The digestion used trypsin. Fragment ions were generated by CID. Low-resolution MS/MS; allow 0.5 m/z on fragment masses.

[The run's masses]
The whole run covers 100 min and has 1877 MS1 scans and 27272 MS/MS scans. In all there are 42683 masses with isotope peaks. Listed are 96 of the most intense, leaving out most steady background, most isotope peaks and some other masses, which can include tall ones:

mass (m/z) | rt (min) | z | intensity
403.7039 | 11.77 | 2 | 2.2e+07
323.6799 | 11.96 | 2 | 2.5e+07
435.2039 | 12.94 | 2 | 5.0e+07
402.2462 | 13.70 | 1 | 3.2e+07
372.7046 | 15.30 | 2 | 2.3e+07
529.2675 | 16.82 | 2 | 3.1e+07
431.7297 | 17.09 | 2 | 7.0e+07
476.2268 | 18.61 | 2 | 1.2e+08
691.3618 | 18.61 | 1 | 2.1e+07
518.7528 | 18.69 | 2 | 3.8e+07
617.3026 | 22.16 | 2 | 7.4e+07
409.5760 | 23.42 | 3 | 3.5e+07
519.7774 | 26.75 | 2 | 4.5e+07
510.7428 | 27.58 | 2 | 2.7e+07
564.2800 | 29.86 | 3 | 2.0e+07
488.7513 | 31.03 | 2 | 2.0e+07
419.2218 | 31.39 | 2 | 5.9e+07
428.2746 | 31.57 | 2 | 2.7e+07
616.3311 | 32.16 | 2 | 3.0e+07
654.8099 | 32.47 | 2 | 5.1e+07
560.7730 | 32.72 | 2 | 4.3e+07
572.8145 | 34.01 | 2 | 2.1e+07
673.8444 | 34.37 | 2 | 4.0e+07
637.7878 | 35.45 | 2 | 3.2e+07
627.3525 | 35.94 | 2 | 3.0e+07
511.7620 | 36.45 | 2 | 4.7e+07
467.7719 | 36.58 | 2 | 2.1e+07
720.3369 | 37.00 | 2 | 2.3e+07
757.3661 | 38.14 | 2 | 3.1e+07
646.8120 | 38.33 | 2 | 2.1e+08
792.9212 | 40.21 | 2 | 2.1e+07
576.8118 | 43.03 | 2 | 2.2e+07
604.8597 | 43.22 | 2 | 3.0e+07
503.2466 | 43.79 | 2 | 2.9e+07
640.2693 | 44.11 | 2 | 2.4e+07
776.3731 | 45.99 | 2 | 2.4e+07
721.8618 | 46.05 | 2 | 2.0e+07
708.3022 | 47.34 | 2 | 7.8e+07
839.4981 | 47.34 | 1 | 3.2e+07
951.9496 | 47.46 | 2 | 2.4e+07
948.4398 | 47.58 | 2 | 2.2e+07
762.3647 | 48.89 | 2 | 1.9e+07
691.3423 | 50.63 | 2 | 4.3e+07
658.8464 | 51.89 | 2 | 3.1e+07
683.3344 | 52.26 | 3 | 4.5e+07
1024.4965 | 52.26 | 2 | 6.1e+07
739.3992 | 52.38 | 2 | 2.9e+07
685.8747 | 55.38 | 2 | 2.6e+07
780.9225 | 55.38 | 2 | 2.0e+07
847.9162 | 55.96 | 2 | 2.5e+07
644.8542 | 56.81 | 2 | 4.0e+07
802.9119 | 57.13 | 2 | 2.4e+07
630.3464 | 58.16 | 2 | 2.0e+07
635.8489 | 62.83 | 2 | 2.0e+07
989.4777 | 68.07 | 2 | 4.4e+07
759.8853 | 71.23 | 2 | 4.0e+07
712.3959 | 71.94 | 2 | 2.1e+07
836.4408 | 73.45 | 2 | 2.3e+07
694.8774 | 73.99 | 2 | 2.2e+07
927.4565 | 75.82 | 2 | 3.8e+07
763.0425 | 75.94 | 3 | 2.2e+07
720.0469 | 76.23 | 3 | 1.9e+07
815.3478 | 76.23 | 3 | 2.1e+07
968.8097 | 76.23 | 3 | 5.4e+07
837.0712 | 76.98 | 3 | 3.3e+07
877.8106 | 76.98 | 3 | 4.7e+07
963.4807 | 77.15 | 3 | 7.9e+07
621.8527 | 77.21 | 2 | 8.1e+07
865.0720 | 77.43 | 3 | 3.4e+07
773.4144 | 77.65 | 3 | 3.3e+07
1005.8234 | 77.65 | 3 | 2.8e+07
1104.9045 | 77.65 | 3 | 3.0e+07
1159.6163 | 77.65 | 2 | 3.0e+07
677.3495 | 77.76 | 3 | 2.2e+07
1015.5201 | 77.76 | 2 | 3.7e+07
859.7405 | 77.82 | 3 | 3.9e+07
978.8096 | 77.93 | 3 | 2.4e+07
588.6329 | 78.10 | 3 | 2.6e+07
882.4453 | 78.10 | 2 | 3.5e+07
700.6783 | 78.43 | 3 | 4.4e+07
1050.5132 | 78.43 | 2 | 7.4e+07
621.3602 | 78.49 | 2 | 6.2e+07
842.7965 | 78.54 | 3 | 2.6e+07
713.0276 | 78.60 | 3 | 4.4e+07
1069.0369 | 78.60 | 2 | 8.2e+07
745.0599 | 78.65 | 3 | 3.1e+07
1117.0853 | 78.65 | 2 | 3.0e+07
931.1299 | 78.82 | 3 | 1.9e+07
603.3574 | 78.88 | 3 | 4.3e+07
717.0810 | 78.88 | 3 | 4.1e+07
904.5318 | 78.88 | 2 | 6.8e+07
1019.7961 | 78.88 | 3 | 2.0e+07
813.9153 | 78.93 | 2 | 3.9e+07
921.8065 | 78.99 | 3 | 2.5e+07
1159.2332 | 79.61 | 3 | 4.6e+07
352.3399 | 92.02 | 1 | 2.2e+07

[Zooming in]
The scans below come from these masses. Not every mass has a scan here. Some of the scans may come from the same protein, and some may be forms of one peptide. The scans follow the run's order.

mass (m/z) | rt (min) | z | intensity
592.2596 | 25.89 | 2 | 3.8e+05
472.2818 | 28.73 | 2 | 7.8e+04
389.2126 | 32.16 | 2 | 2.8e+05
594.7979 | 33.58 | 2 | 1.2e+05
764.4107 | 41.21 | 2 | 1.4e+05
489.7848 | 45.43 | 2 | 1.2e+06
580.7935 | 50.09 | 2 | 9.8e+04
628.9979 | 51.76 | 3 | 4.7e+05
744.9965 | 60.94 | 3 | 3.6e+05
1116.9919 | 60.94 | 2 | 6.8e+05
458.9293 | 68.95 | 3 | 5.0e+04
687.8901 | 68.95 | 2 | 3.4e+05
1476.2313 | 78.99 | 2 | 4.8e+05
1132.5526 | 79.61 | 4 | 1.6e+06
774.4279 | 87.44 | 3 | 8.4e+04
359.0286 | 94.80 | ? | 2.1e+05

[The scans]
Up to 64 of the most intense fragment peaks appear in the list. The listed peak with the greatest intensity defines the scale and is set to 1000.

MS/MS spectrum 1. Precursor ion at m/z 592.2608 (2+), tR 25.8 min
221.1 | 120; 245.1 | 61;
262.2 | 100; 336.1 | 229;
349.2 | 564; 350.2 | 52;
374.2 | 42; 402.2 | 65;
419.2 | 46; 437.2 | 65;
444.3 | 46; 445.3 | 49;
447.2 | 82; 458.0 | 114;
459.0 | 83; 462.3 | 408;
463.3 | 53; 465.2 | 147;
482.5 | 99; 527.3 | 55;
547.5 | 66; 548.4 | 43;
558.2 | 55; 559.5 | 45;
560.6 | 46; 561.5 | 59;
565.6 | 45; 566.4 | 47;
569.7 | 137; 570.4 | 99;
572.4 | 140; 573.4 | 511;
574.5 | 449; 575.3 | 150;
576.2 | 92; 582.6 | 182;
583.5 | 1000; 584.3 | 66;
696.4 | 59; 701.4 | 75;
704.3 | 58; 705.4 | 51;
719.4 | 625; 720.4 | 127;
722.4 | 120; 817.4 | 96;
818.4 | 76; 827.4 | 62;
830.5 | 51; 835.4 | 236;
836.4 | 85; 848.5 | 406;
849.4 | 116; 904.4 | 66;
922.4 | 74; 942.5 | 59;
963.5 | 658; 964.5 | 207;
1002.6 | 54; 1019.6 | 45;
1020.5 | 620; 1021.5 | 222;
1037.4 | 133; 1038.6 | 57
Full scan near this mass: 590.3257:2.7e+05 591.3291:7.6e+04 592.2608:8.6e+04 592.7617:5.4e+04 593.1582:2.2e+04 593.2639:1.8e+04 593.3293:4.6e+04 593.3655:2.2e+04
Sequence: YGDEEQLSDK (0.99)
Source protein: PhoH-like ATPase (SAMN02745229_03298, A0A1M6C7H3, Butyrivibrio fibrisolvens)
What each peak is: [(583.5, "precursor-H2O++"), (963.5, "y8"), (719.4, "y6"), (1020.5, "y9"), (349.2, "y3"), (573.4, "y5-NH3"), (462.3, "y4"), (848.5, "y7"), (835.4, "b7"), (336.1, "b3"), (1021.5, "y9 isotope"), (964.5, "y8 isotope"), (465.2, "b4"), (572.4, "y5-H2O"), (1037.4, "b9"), (720.4, "y6 isotope"), (722.4, "b6"), (221.1, "b2"), (849.4, "y7 isotope"), (262.2, "y2"), (482.5, "y8++"), (817.4, "b7-H2O"), (836.4, "b7 isotope"), (447.2, "b4-H2O"), (701.4, "y6-H2O"), (922.4, "b8"), (904.4, "b8-H2O"), (437.2, "a4"), (245.1, "y2-NH3"), (704.3, "b6-H2O"), (1038.6, "b9 isotope"), (1002.6, "y9-H2O"), (463.3, "y4 isotope"), (350.2, "y3 isotope"), (830.5, "y7-H2O"), (445.3, "y4-NH3"), (444.3, "y4-H2O"), (1019.6, "b9-H2O")]

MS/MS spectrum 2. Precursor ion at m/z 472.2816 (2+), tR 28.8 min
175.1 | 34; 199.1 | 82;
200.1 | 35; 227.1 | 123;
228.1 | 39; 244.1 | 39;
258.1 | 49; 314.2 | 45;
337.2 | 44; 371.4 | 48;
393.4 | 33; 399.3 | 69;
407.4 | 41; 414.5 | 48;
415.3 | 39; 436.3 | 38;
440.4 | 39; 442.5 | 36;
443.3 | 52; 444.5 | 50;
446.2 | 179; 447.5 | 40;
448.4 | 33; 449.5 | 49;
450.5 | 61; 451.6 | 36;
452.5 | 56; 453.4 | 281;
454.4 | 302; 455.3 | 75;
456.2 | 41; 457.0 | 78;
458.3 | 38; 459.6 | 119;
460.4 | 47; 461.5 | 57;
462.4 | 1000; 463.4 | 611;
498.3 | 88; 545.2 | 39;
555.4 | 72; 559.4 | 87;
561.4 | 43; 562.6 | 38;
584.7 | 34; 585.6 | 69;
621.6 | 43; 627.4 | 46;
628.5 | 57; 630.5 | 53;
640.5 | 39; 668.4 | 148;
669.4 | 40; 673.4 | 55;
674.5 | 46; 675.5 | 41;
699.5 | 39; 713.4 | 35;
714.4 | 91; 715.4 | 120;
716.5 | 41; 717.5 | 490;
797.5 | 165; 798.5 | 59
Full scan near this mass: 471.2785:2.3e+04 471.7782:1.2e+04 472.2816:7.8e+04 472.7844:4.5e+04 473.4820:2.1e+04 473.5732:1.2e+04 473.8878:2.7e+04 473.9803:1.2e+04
Sequence: ILSALGNQK (0.99)
Source protein: DUF4132 domain-containing protein (SAMN02745229_02635, A0A1M5ZTS7, Butyrivibrio fibrisolvens)
What each peak is: [(717.5, "y7"), (446.2, "y4"), (797.5, "b8"), (227.1, "b2"), (498.3, "b5"), (559.4, "y5"), (199.1, "a2"), (555.4, "b6"), (798.5, "b8 isotope"), (630.5, "y6"), (314.2, "b3"), (699.5, "y7-H2O")]

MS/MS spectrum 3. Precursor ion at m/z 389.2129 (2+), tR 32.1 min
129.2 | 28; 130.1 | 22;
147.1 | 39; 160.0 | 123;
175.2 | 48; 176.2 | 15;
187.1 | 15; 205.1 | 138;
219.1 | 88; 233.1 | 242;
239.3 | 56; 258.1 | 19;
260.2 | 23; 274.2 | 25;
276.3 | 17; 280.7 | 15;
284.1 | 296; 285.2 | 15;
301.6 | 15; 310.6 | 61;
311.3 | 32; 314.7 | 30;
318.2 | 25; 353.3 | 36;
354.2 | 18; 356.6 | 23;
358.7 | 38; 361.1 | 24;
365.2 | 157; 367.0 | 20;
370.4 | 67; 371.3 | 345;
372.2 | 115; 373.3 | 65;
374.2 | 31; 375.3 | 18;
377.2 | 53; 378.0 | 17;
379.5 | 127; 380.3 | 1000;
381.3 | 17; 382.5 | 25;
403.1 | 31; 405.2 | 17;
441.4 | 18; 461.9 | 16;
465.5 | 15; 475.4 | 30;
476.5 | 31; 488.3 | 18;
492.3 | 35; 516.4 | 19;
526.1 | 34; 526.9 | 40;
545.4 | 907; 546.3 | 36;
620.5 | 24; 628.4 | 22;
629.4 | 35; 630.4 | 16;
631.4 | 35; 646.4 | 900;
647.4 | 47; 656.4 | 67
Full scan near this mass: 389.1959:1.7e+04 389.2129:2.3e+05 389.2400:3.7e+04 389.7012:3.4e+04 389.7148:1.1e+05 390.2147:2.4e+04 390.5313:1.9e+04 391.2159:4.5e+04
Sequence: MTGDLLK (0.95)
Source protein: PhoH-like ATPase (SAMN02745229_03298, A0A1M6C7H3, Butyrivibrio fibrisolvens)
What each peak is: [(380.3, "precursor-H2O++"), (545.4, "y5"), (646.4, "y6"), (233.1, "b2"), (205.1, "a2"), (373.3, "y3"), (647.4, "y6 isotope"), (147.1, "y1"), (546.3, "y5 isotope"), (629.4, "y6-NH3"), (631.4, "b6"), (129.2, "y1-H2O"), (260.2, "y2"), (628.4, "y6-H2O"), (630.4, "y6-NH3 isotope")]

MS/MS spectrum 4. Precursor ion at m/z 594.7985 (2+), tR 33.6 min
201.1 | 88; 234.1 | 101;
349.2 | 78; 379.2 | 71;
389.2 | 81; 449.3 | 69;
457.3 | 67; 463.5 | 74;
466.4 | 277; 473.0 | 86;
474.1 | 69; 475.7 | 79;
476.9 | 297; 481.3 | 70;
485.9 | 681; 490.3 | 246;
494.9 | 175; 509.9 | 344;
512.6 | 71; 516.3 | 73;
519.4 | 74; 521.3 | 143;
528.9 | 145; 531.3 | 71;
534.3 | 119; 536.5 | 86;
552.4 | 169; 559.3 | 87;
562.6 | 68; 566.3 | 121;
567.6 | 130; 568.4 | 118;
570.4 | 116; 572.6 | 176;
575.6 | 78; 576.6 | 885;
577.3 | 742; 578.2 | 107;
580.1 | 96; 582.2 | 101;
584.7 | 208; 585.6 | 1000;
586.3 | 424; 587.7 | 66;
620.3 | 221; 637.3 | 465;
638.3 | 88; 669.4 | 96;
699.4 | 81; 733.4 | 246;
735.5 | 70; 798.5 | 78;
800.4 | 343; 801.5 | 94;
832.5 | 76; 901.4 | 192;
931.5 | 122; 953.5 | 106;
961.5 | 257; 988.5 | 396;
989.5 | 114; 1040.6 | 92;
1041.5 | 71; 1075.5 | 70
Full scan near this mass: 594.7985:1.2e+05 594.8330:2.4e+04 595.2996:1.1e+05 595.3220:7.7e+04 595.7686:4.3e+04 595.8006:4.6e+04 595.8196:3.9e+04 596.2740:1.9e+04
Sequence: LSSTYFTQNK (0.99)
Source protein: Glycosyltransferase involved in cell wall bisynthesis (SAMN02745229_02876, A0A1M6A4K6, Butyrivibrio fibrisolvens)
What each peak is: [(585.6, "precursor-H2O++"), (485.9, "y8-H2O++"), (637.3, "y5"), (988.5, "y8"), (800.4, "y6"), (490.3, "y4"), (620.3, "y5-NH3"), (901.4, "y7"), (494.9, "y8++"), (552.4, "b5"), (534.3, "b5-H2O"), (989.5, "y8 isotope"), (801.5, "y6 isotope"), (638.3, "y5 isotope"), (201.1, "b2"), (389.2, "b4 or y3"), (699.4, "b6"), (1075.5, "y9")]

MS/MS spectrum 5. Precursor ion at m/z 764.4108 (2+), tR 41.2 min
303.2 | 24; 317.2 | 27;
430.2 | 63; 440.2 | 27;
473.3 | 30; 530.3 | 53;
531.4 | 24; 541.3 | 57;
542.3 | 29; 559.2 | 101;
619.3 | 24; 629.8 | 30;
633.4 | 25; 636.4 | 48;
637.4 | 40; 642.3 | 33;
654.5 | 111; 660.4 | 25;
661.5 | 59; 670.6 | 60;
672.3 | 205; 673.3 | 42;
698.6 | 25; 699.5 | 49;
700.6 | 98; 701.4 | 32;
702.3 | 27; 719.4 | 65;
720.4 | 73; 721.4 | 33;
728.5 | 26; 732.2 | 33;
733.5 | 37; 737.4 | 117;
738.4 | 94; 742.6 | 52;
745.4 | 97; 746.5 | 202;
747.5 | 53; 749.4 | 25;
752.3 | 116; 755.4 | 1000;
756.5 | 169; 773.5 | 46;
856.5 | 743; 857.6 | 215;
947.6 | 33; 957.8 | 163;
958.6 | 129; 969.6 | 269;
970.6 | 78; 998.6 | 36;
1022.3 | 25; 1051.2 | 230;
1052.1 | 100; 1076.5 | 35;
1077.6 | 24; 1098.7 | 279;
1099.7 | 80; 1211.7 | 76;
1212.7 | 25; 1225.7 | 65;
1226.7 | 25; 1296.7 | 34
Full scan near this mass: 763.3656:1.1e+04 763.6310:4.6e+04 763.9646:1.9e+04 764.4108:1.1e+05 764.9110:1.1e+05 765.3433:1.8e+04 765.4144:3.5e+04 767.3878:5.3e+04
Sequence: TSQIEITPQGGIAGR (0.99)
Source protein: Type VII secretion protein EssC, C-terminal domain-containing protein (SAMN02745229_00377, A0A1M5SRS4, Butyrivibrio fibrisolvens)
What each peak is: [(856.5, "y9"), (1098.7, "y11"), (969.6, "y10"), (857.6, "y9 isotope"), (672.3, "b6"), (737.4, "y8-H2O"), (654.5, "b6-H2O"), (559.2, "b5"), (745.4, "a7"), (1099.7, "y11 isotope"), (1211.7, "y12"), (1225.7, "b12"), (430.2, "b4"), (670.6, "y13++"), (541.3, "b5-H2O"), (530.3, "y6"), (773.5, "b7"), (673.3, "b6 isotope"), (998.6, "b9"), (1296.7, "b13"), (473.3, "y5"), (317.2, "b3"), (1226.7, "b12 isotope"), (1212.7, "y12 isotope"), (303.2, "y3")]

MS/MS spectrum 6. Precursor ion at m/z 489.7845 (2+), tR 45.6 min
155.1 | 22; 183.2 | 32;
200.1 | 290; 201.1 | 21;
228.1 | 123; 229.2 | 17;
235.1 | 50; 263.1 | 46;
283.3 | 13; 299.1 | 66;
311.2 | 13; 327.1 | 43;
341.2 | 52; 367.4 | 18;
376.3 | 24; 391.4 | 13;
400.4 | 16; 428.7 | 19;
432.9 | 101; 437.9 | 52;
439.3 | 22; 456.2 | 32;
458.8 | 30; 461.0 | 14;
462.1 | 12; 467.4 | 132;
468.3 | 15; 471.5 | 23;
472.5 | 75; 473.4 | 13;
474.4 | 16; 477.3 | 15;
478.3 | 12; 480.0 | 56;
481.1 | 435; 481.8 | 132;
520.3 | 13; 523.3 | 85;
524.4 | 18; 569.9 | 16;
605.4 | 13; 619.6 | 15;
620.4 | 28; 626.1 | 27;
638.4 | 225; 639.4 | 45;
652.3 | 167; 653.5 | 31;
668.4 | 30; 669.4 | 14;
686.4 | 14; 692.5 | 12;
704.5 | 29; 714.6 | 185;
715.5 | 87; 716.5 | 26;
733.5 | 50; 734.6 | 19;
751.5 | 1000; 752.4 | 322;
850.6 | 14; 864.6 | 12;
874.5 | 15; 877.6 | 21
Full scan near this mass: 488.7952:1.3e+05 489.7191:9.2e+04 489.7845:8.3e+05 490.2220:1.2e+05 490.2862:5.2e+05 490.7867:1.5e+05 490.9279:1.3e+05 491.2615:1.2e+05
Sequence: INIDTFKK (0.85) / another sequence or form (0.15)
Source protein: MFS transporter (CGS55_17145, A0A2A6ZVM4, Faecalibacterium prausnitzii)
What each peak is: [(751.5, "y6"), (481.1, "precursor-H2O++"), (752.4, "y6 isotope"), (200.1, "a2"), (638.4, "y5"), (481.8, "precursor-NH3++"), (228.1, "b2"), (523.3, "y4"), (341.2, "b3"), (733.5, "y6-H2O"), (639.4, "y5 isotope"), (456.2, "b4"), (704.5, "b6"), (620.4, "y5-H2O"), (376.3, "y6++"), (439.3, "b4-NH3"), (734.6, "y6-H2O isotope"), (524.4, "y4 isotope")]

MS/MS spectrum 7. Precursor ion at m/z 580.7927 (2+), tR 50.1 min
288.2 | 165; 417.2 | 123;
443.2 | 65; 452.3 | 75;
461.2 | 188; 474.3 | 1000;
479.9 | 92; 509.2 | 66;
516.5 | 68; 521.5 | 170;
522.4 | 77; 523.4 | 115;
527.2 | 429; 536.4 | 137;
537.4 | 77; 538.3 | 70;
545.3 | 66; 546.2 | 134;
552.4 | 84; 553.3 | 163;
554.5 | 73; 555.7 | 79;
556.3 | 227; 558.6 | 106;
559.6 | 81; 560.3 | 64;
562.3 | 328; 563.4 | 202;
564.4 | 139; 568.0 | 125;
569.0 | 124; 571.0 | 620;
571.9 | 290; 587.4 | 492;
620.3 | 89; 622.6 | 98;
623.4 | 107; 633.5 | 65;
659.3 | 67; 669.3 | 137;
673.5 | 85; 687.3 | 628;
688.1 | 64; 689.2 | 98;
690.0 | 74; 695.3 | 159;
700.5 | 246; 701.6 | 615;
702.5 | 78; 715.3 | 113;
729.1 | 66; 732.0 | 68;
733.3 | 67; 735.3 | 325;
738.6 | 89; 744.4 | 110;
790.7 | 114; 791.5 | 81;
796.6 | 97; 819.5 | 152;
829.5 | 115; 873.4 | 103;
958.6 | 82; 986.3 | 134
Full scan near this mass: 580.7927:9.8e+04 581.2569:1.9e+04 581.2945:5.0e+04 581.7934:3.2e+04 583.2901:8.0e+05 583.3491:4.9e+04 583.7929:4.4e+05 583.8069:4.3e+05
Sequence: SDEEILGEIR (0.99)
Source protein: Type VII secretion protein EssC, C-terminal domain-containing protein (SAMN02745229_00377, A0A1M5SRS4, Butyrivibrio fibrisolvens)
What each peak is: [(474.3, "y4"), (687.3, "b6"), (587.4, "y5"), (700.5, "y6"), (556.3, "b5-H2O"), (461.2, "b4"), (288.2, "y2"), (669.3, "b6-H2O"), (986.3, "b9"), (546.2, "a5"), (417.2, "y3"), (829.5, "y7"), (744.4, "b7"), (873.4, "b8"), (479.9, "y8++"), (958.6, "y8"), (659.3, "a6"), (443.2, "b4-H2O"), (688.1, "b6 isotope")]

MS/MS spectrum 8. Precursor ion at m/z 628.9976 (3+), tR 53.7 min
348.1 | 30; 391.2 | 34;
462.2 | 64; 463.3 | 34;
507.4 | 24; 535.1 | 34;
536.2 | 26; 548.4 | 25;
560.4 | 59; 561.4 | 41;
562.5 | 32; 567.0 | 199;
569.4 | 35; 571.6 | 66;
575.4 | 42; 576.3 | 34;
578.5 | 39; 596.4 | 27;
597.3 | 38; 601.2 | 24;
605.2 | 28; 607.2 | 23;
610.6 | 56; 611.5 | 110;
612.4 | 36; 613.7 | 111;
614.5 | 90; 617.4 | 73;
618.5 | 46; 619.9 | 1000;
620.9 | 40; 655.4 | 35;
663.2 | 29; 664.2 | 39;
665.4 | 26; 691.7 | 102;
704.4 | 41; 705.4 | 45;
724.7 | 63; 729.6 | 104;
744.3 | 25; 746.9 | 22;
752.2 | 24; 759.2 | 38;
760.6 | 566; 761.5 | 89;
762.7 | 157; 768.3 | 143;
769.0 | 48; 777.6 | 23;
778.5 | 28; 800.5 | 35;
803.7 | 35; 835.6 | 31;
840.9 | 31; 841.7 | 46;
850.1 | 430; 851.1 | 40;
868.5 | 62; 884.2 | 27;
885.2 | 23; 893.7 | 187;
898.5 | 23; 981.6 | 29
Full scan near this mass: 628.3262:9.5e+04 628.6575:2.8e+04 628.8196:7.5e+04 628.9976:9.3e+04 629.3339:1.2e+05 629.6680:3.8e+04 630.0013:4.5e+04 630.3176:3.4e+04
Sequence: VSWLQDDIKHSAKAMR (0.45) / another sequence or form (0.55)
Source protein: SNF2 family N-terminal domain-containing protein (SAMN02745229_01444, A0A1M5YFG1, Butyrivibrio fibrisolvens), if the peptide is right
What each peak is: [(850.1, "y14++"), (567.0, "y14+++"), (893.7, "y15++"), (729.6, "b6"), (691.7, "y12-H2O++ or y12-NH3++"), (800.5, "y7")]

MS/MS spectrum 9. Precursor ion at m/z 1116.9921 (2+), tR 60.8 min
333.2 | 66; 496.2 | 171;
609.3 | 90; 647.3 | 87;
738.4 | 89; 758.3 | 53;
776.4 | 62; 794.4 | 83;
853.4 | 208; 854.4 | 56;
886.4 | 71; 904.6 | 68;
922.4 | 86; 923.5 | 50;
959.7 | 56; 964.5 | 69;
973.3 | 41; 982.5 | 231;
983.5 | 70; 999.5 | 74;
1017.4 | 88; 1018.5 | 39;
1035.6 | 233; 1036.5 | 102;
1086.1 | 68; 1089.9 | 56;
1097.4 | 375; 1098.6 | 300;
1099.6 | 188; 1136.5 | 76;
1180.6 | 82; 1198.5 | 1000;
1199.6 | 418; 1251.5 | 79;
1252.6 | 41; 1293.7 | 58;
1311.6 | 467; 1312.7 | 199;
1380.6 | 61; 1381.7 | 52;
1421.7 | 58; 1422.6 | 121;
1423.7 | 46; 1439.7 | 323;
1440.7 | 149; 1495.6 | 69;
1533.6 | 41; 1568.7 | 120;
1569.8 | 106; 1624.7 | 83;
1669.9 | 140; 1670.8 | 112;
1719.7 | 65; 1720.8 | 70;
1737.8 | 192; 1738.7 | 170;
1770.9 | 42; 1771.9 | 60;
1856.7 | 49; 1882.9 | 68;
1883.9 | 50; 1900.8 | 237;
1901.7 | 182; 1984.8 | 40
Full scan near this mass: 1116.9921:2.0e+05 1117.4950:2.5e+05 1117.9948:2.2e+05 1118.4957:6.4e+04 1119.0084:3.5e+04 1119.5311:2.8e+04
Sequence: AEDFTTEQITDEDELYTGR (0.99)
Source protein: PhoH-like ATPase (SAMN02745229_03298, A0A1M6C7H3, Butyrivibrio fibrisolvens)
What each peak is: [(1198.5, "y10"), (1311.6, "y11"), (1199.6, "y10 isotope"), (1097.4, "y9"), (1439.7, "y12"), (1098.6, "y9 isotope"), (1900.8, "b16"), (1035.6, "b9"), (982.5, "y8"), (853.4, "y7"), (1312.7, "y11 isotope"), (1737.8, "b15"), (1901.7, "b16 isotope"), (496.2, "y4"), (1738.7, "b15 isotope"), (1440.7, "y12 isotope"), (1669.9, "y14"), (1422.6, "y12-NH3"), (1568.7, "y13"), (1670.8, "y14 isotope"), (1569.8, "y13 isotope"), (1036.5, "b9 isotope"), (609.3, "y5"), (738.4, "y6"), (1017.4, "b9-H2O"), (647.3, "b6-H2O or y11-H2O++"), (922.4, "b8"), (1624.7, "b14"), (794.4, "b7"), (1180.6, "y10-H2O"), (1251.5, "b11"), (1136.5, "b10"), (983.5, "y8 isotope"), (964.5, "y8-H2O"), (1495.6, "b13"), (1882.9, "b16-H2O"), (333.2, "y3"), (1719.7, "b15-H2O"), (1380.6, "b12"), (1293.7, "y11-H2O"), (1421.7, "y12-H2O"), (959.7, "y16++"), (854.4, "y7 isotope"), (1381.7, "b12 isotope"), (923.5, "b8 isotope"), (1423.7, "y12-NH3 isotope"), (1770.9, "y15"), (1252.6, "b11 isotope"), (1984.8, "b17-NH3")]

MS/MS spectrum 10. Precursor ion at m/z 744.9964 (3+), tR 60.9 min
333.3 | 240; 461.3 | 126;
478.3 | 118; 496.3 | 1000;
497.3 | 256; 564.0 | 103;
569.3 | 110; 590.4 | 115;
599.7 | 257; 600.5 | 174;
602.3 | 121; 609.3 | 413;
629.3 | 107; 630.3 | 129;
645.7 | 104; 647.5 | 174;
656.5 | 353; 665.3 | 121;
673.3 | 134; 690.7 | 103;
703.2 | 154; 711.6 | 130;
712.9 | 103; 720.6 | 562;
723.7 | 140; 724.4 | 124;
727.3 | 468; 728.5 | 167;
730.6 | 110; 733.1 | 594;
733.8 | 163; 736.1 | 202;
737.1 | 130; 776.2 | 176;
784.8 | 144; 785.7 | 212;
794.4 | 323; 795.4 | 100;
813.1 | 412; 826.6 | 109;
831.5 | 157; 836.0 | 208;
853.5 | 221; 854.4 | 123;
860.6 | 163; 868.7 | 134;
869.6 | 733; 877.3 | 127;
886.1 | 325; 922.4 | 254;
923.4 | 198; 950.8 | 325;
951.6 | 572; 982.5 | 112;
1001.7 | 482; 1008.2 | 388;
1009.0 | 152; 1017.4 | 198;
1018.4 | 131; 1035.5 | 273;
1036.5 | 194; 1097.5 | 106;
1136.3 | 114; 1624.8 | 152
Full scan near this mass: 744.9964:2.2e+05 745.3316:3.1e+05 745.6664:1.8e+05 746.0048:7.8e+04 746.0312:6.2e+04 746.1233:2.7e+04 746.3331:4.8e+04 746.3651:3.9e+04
Same neutral mass as scan 9, at another charge and at about the same time. Recurring here: that scan's b9, b14, y3, y4, y5, y7, y8 and y9.
Sequence: AEDFTTEQITDEDELYTGR (0.99)
Source protein: PhoH-like ATPase (SAMN02745229_03298, A0A1M6C7H3, Butyrivibrio fibrisolvens)
What each peak is: [(496.3, "y4"), (869.6, "b15++"), (720.6, "y12++"), (1001.7, "b17++"), (609.3, "y5"), (813.1, "b14++"), (1008.2, "y17-H2O++"), (656.5, "y11++"), (950.8, "b16++"), (886.1, "y15++"), (794.4, "b7"), (1035.5, "b9"), (599.7, "y10++"), (497.3, "y4 isotope"), (922.4, "b8"), (333.3, "y3"), (853.5, "y7"), (1017.4, "y17++ or b9-H2O"), (1036.5, "b9 isotope"), (647.5, "y11-H2O++"), (860.6, "b15-H2O++"), (1624.8, "b14"), (784.8, "y13++"), (854.4, "y7 isotope"), (665.3, "b6"), (478.3, "y4-H2O"), (982.5, "y8"), (826.6, "y14-H2O++"), (1097.5, "y9"), (690.7, "b12++"), (795.4, "b7 isotope")]

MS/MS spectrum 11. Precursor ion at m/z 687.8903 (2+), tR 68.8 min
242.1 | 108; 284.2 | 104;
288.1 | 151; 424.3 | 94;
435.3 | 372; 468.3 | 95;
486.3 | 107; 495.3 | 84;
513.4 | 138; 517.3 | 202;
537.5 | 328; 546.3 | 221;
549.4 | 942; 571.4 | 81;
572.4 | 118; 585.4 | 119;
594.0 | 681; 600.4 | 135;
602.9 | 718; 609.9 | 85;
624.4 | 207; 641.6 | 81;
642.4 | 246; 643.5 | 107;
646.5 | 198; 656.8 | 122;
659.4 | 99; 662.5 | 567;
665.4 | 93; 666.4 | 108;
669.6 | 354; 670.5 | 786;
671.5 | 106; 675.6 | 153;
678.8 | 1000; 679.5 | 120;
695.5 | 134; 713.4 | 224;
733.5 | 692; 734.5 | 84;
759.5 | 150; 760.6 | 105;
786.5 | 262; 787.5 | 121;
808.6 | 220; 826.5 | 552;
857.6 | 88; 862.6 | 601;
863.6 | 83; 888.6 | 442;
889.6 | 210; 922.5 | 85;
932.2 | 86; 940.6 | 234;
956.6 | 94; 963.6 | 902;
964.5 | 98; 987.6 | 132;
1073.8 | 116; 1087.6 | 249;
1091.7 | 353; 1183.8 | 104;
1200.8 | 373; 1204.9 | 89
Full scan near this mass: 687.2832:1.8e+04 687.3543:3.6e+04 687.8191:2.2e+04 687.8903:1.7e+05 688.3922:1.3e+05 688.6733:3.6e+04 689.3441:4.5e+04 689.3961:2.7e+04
Sequence: GIIQTEALNFIR (0.99)
Source protein: PhoH-like ATPase (SAMN02745229_03298, A0A1M6C7H3, Butyrivibrio fibrisolvens)
What each peak is: [(678.8, "precursor-H2O++"), (549.4, "y4"), (963.6, "y8"), (602.9, "y10++"), (733.5, "y6"), (862.6, "y7"), (662.5, "y5"), (826.5, "b8"), (1200.8, "b11"), (435.3, "y3"), (1091.7, "y9"), (1087.6, "b10"), (642.4, "b6"), (940.6, "b9"), (713.4, "b7"), (546.3, "y9++"), (808.6, "b8-H2O"), (624.4, "b6-H2O"), (288.1, "y2"), (513.4, "b5"), (695.5, "b7-H2O"), (643.5, "b6 isotope"), (1183.8, "b11-NH3"), (284.2, "b3"), (964.5, "y8 isotope"), (1204.9, "y10"), (922.5, "b9-H2O"), (734.5, "y6 isotope"), (495.3, "b5-H2O"), (863.6, "y7 isotope")]

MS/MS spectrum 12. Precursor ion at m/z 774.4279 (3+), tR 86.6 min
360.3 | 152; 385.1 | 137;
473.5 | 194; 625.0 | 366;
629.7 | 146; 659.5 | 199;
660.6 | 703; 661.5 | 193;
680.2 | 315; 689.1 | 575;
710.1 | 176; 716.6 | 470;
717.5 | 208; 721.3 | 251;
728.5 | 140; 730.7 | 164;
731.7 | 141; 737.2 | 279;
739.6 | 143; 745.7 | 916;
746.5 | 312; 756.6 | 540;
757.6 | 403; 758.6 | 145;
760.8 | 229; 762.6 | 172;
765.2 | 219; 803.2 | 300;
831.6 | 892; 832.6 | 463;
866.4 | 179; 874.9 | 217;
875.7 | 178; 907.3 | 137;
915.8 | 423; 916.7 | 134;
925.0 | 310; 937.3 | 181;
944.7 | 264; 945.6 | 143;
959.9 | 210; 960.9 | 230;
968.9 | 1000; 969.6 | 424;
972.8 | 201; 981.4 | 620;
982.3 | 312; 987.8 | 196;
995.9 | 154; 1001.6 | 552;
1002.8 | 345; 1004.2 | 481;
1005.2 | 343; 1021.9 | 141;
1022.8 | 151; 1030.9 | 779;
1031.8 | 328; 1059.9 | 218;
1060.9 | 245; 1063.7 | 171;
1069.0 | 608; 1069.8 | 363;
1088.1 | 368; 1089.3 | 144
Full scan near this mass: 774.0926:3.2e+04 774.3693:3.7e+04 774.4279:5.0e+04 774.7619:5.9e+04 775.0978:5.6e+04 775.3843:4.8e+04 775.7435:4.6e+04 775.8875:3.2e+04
Sequence: unknown

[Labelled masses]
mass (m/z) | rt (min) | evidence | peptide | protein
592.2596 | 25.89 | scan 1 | YGDEEQLSDK | PhoH-like ATPase (A0A1M6C7H3)
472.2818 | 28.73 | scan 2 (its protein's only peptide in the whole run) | ILSALGNQK | DUF4132 domain-containing protein (A0A1M5ZTS7) (rests on one peptide)
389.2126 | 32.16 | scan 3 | MTGDLLK | PhoH-like ATPase (A0A1M6C7H3)
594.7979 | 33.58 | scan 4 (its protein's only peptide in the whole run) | LSSTYFTQNK | Glycosyltransferase involved in cell wall bisynthesis (A0A1M6A4K6) (rests on one peptide)
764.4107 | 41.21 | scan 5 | TSQIEITPQGGIAGR | Type VII secretion protein EssC, C-terminal domain-containing protein (A0A1M5SRS4)
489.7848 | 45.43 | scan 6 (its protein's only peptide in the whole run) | INIDTFKK | MFS transporter (A0A2A6ZVM4) (rests on one peptide)
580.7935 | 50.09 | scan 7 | SDEEILGEIR | Type VII secretion protein EssC, C-terminal domain-containing protein (A0A1M5SRS4)
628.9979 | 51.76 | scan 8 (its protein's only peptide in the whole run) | VSWLQDDIKHSAKAMR (only a guess) | SNF2 family N-terminal domain-containing protein (A0A1M5YFG1), if the peptide is right (rests on one peptide)
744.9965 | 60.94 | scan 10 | AEDFTTEQITDEDELYTGR | PhoH-like ATPase (A0A1M6C7H3)
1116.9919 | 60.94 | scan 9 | AEDFTTEQITDEDELYTGR | PhoH-like ATPase (A0A1M6C7H3)
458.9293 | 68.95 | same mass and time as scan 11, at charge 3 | GIIQTEALNFIR | PhoH-like ATPase (A0A1M6C7H3)
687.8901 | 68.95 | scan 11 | GIIQTEALNFIR | PhoH-like ATPase (A0A1M6C7H3)
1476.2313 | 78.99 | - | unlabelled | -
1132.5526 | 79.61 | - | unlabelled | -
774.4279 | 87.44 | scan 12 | unlabelled | -
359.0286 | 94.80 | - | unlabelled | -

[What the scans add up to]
- Scans 1, 3, 9, 10 and 11: 4 peptides of PhoH-like ATPase (SAMN02745229_03298, A0A1M6C7H3, Butyrivibrio fibrisolvens). These scans cover residues 63-69, 140-158, 339-348 and 356-367 of its 459 residues.
- Scans 5 and 7: 2 peptides of Type VII secretion protein EssC, C-terminal domain-containing protein (SAMN02745229_00377, A0A1M5SRS4, Butyrivibrio fibrisolvens). These scans cover residues 1254-1268 and 1447-1456 of its 1581 residues.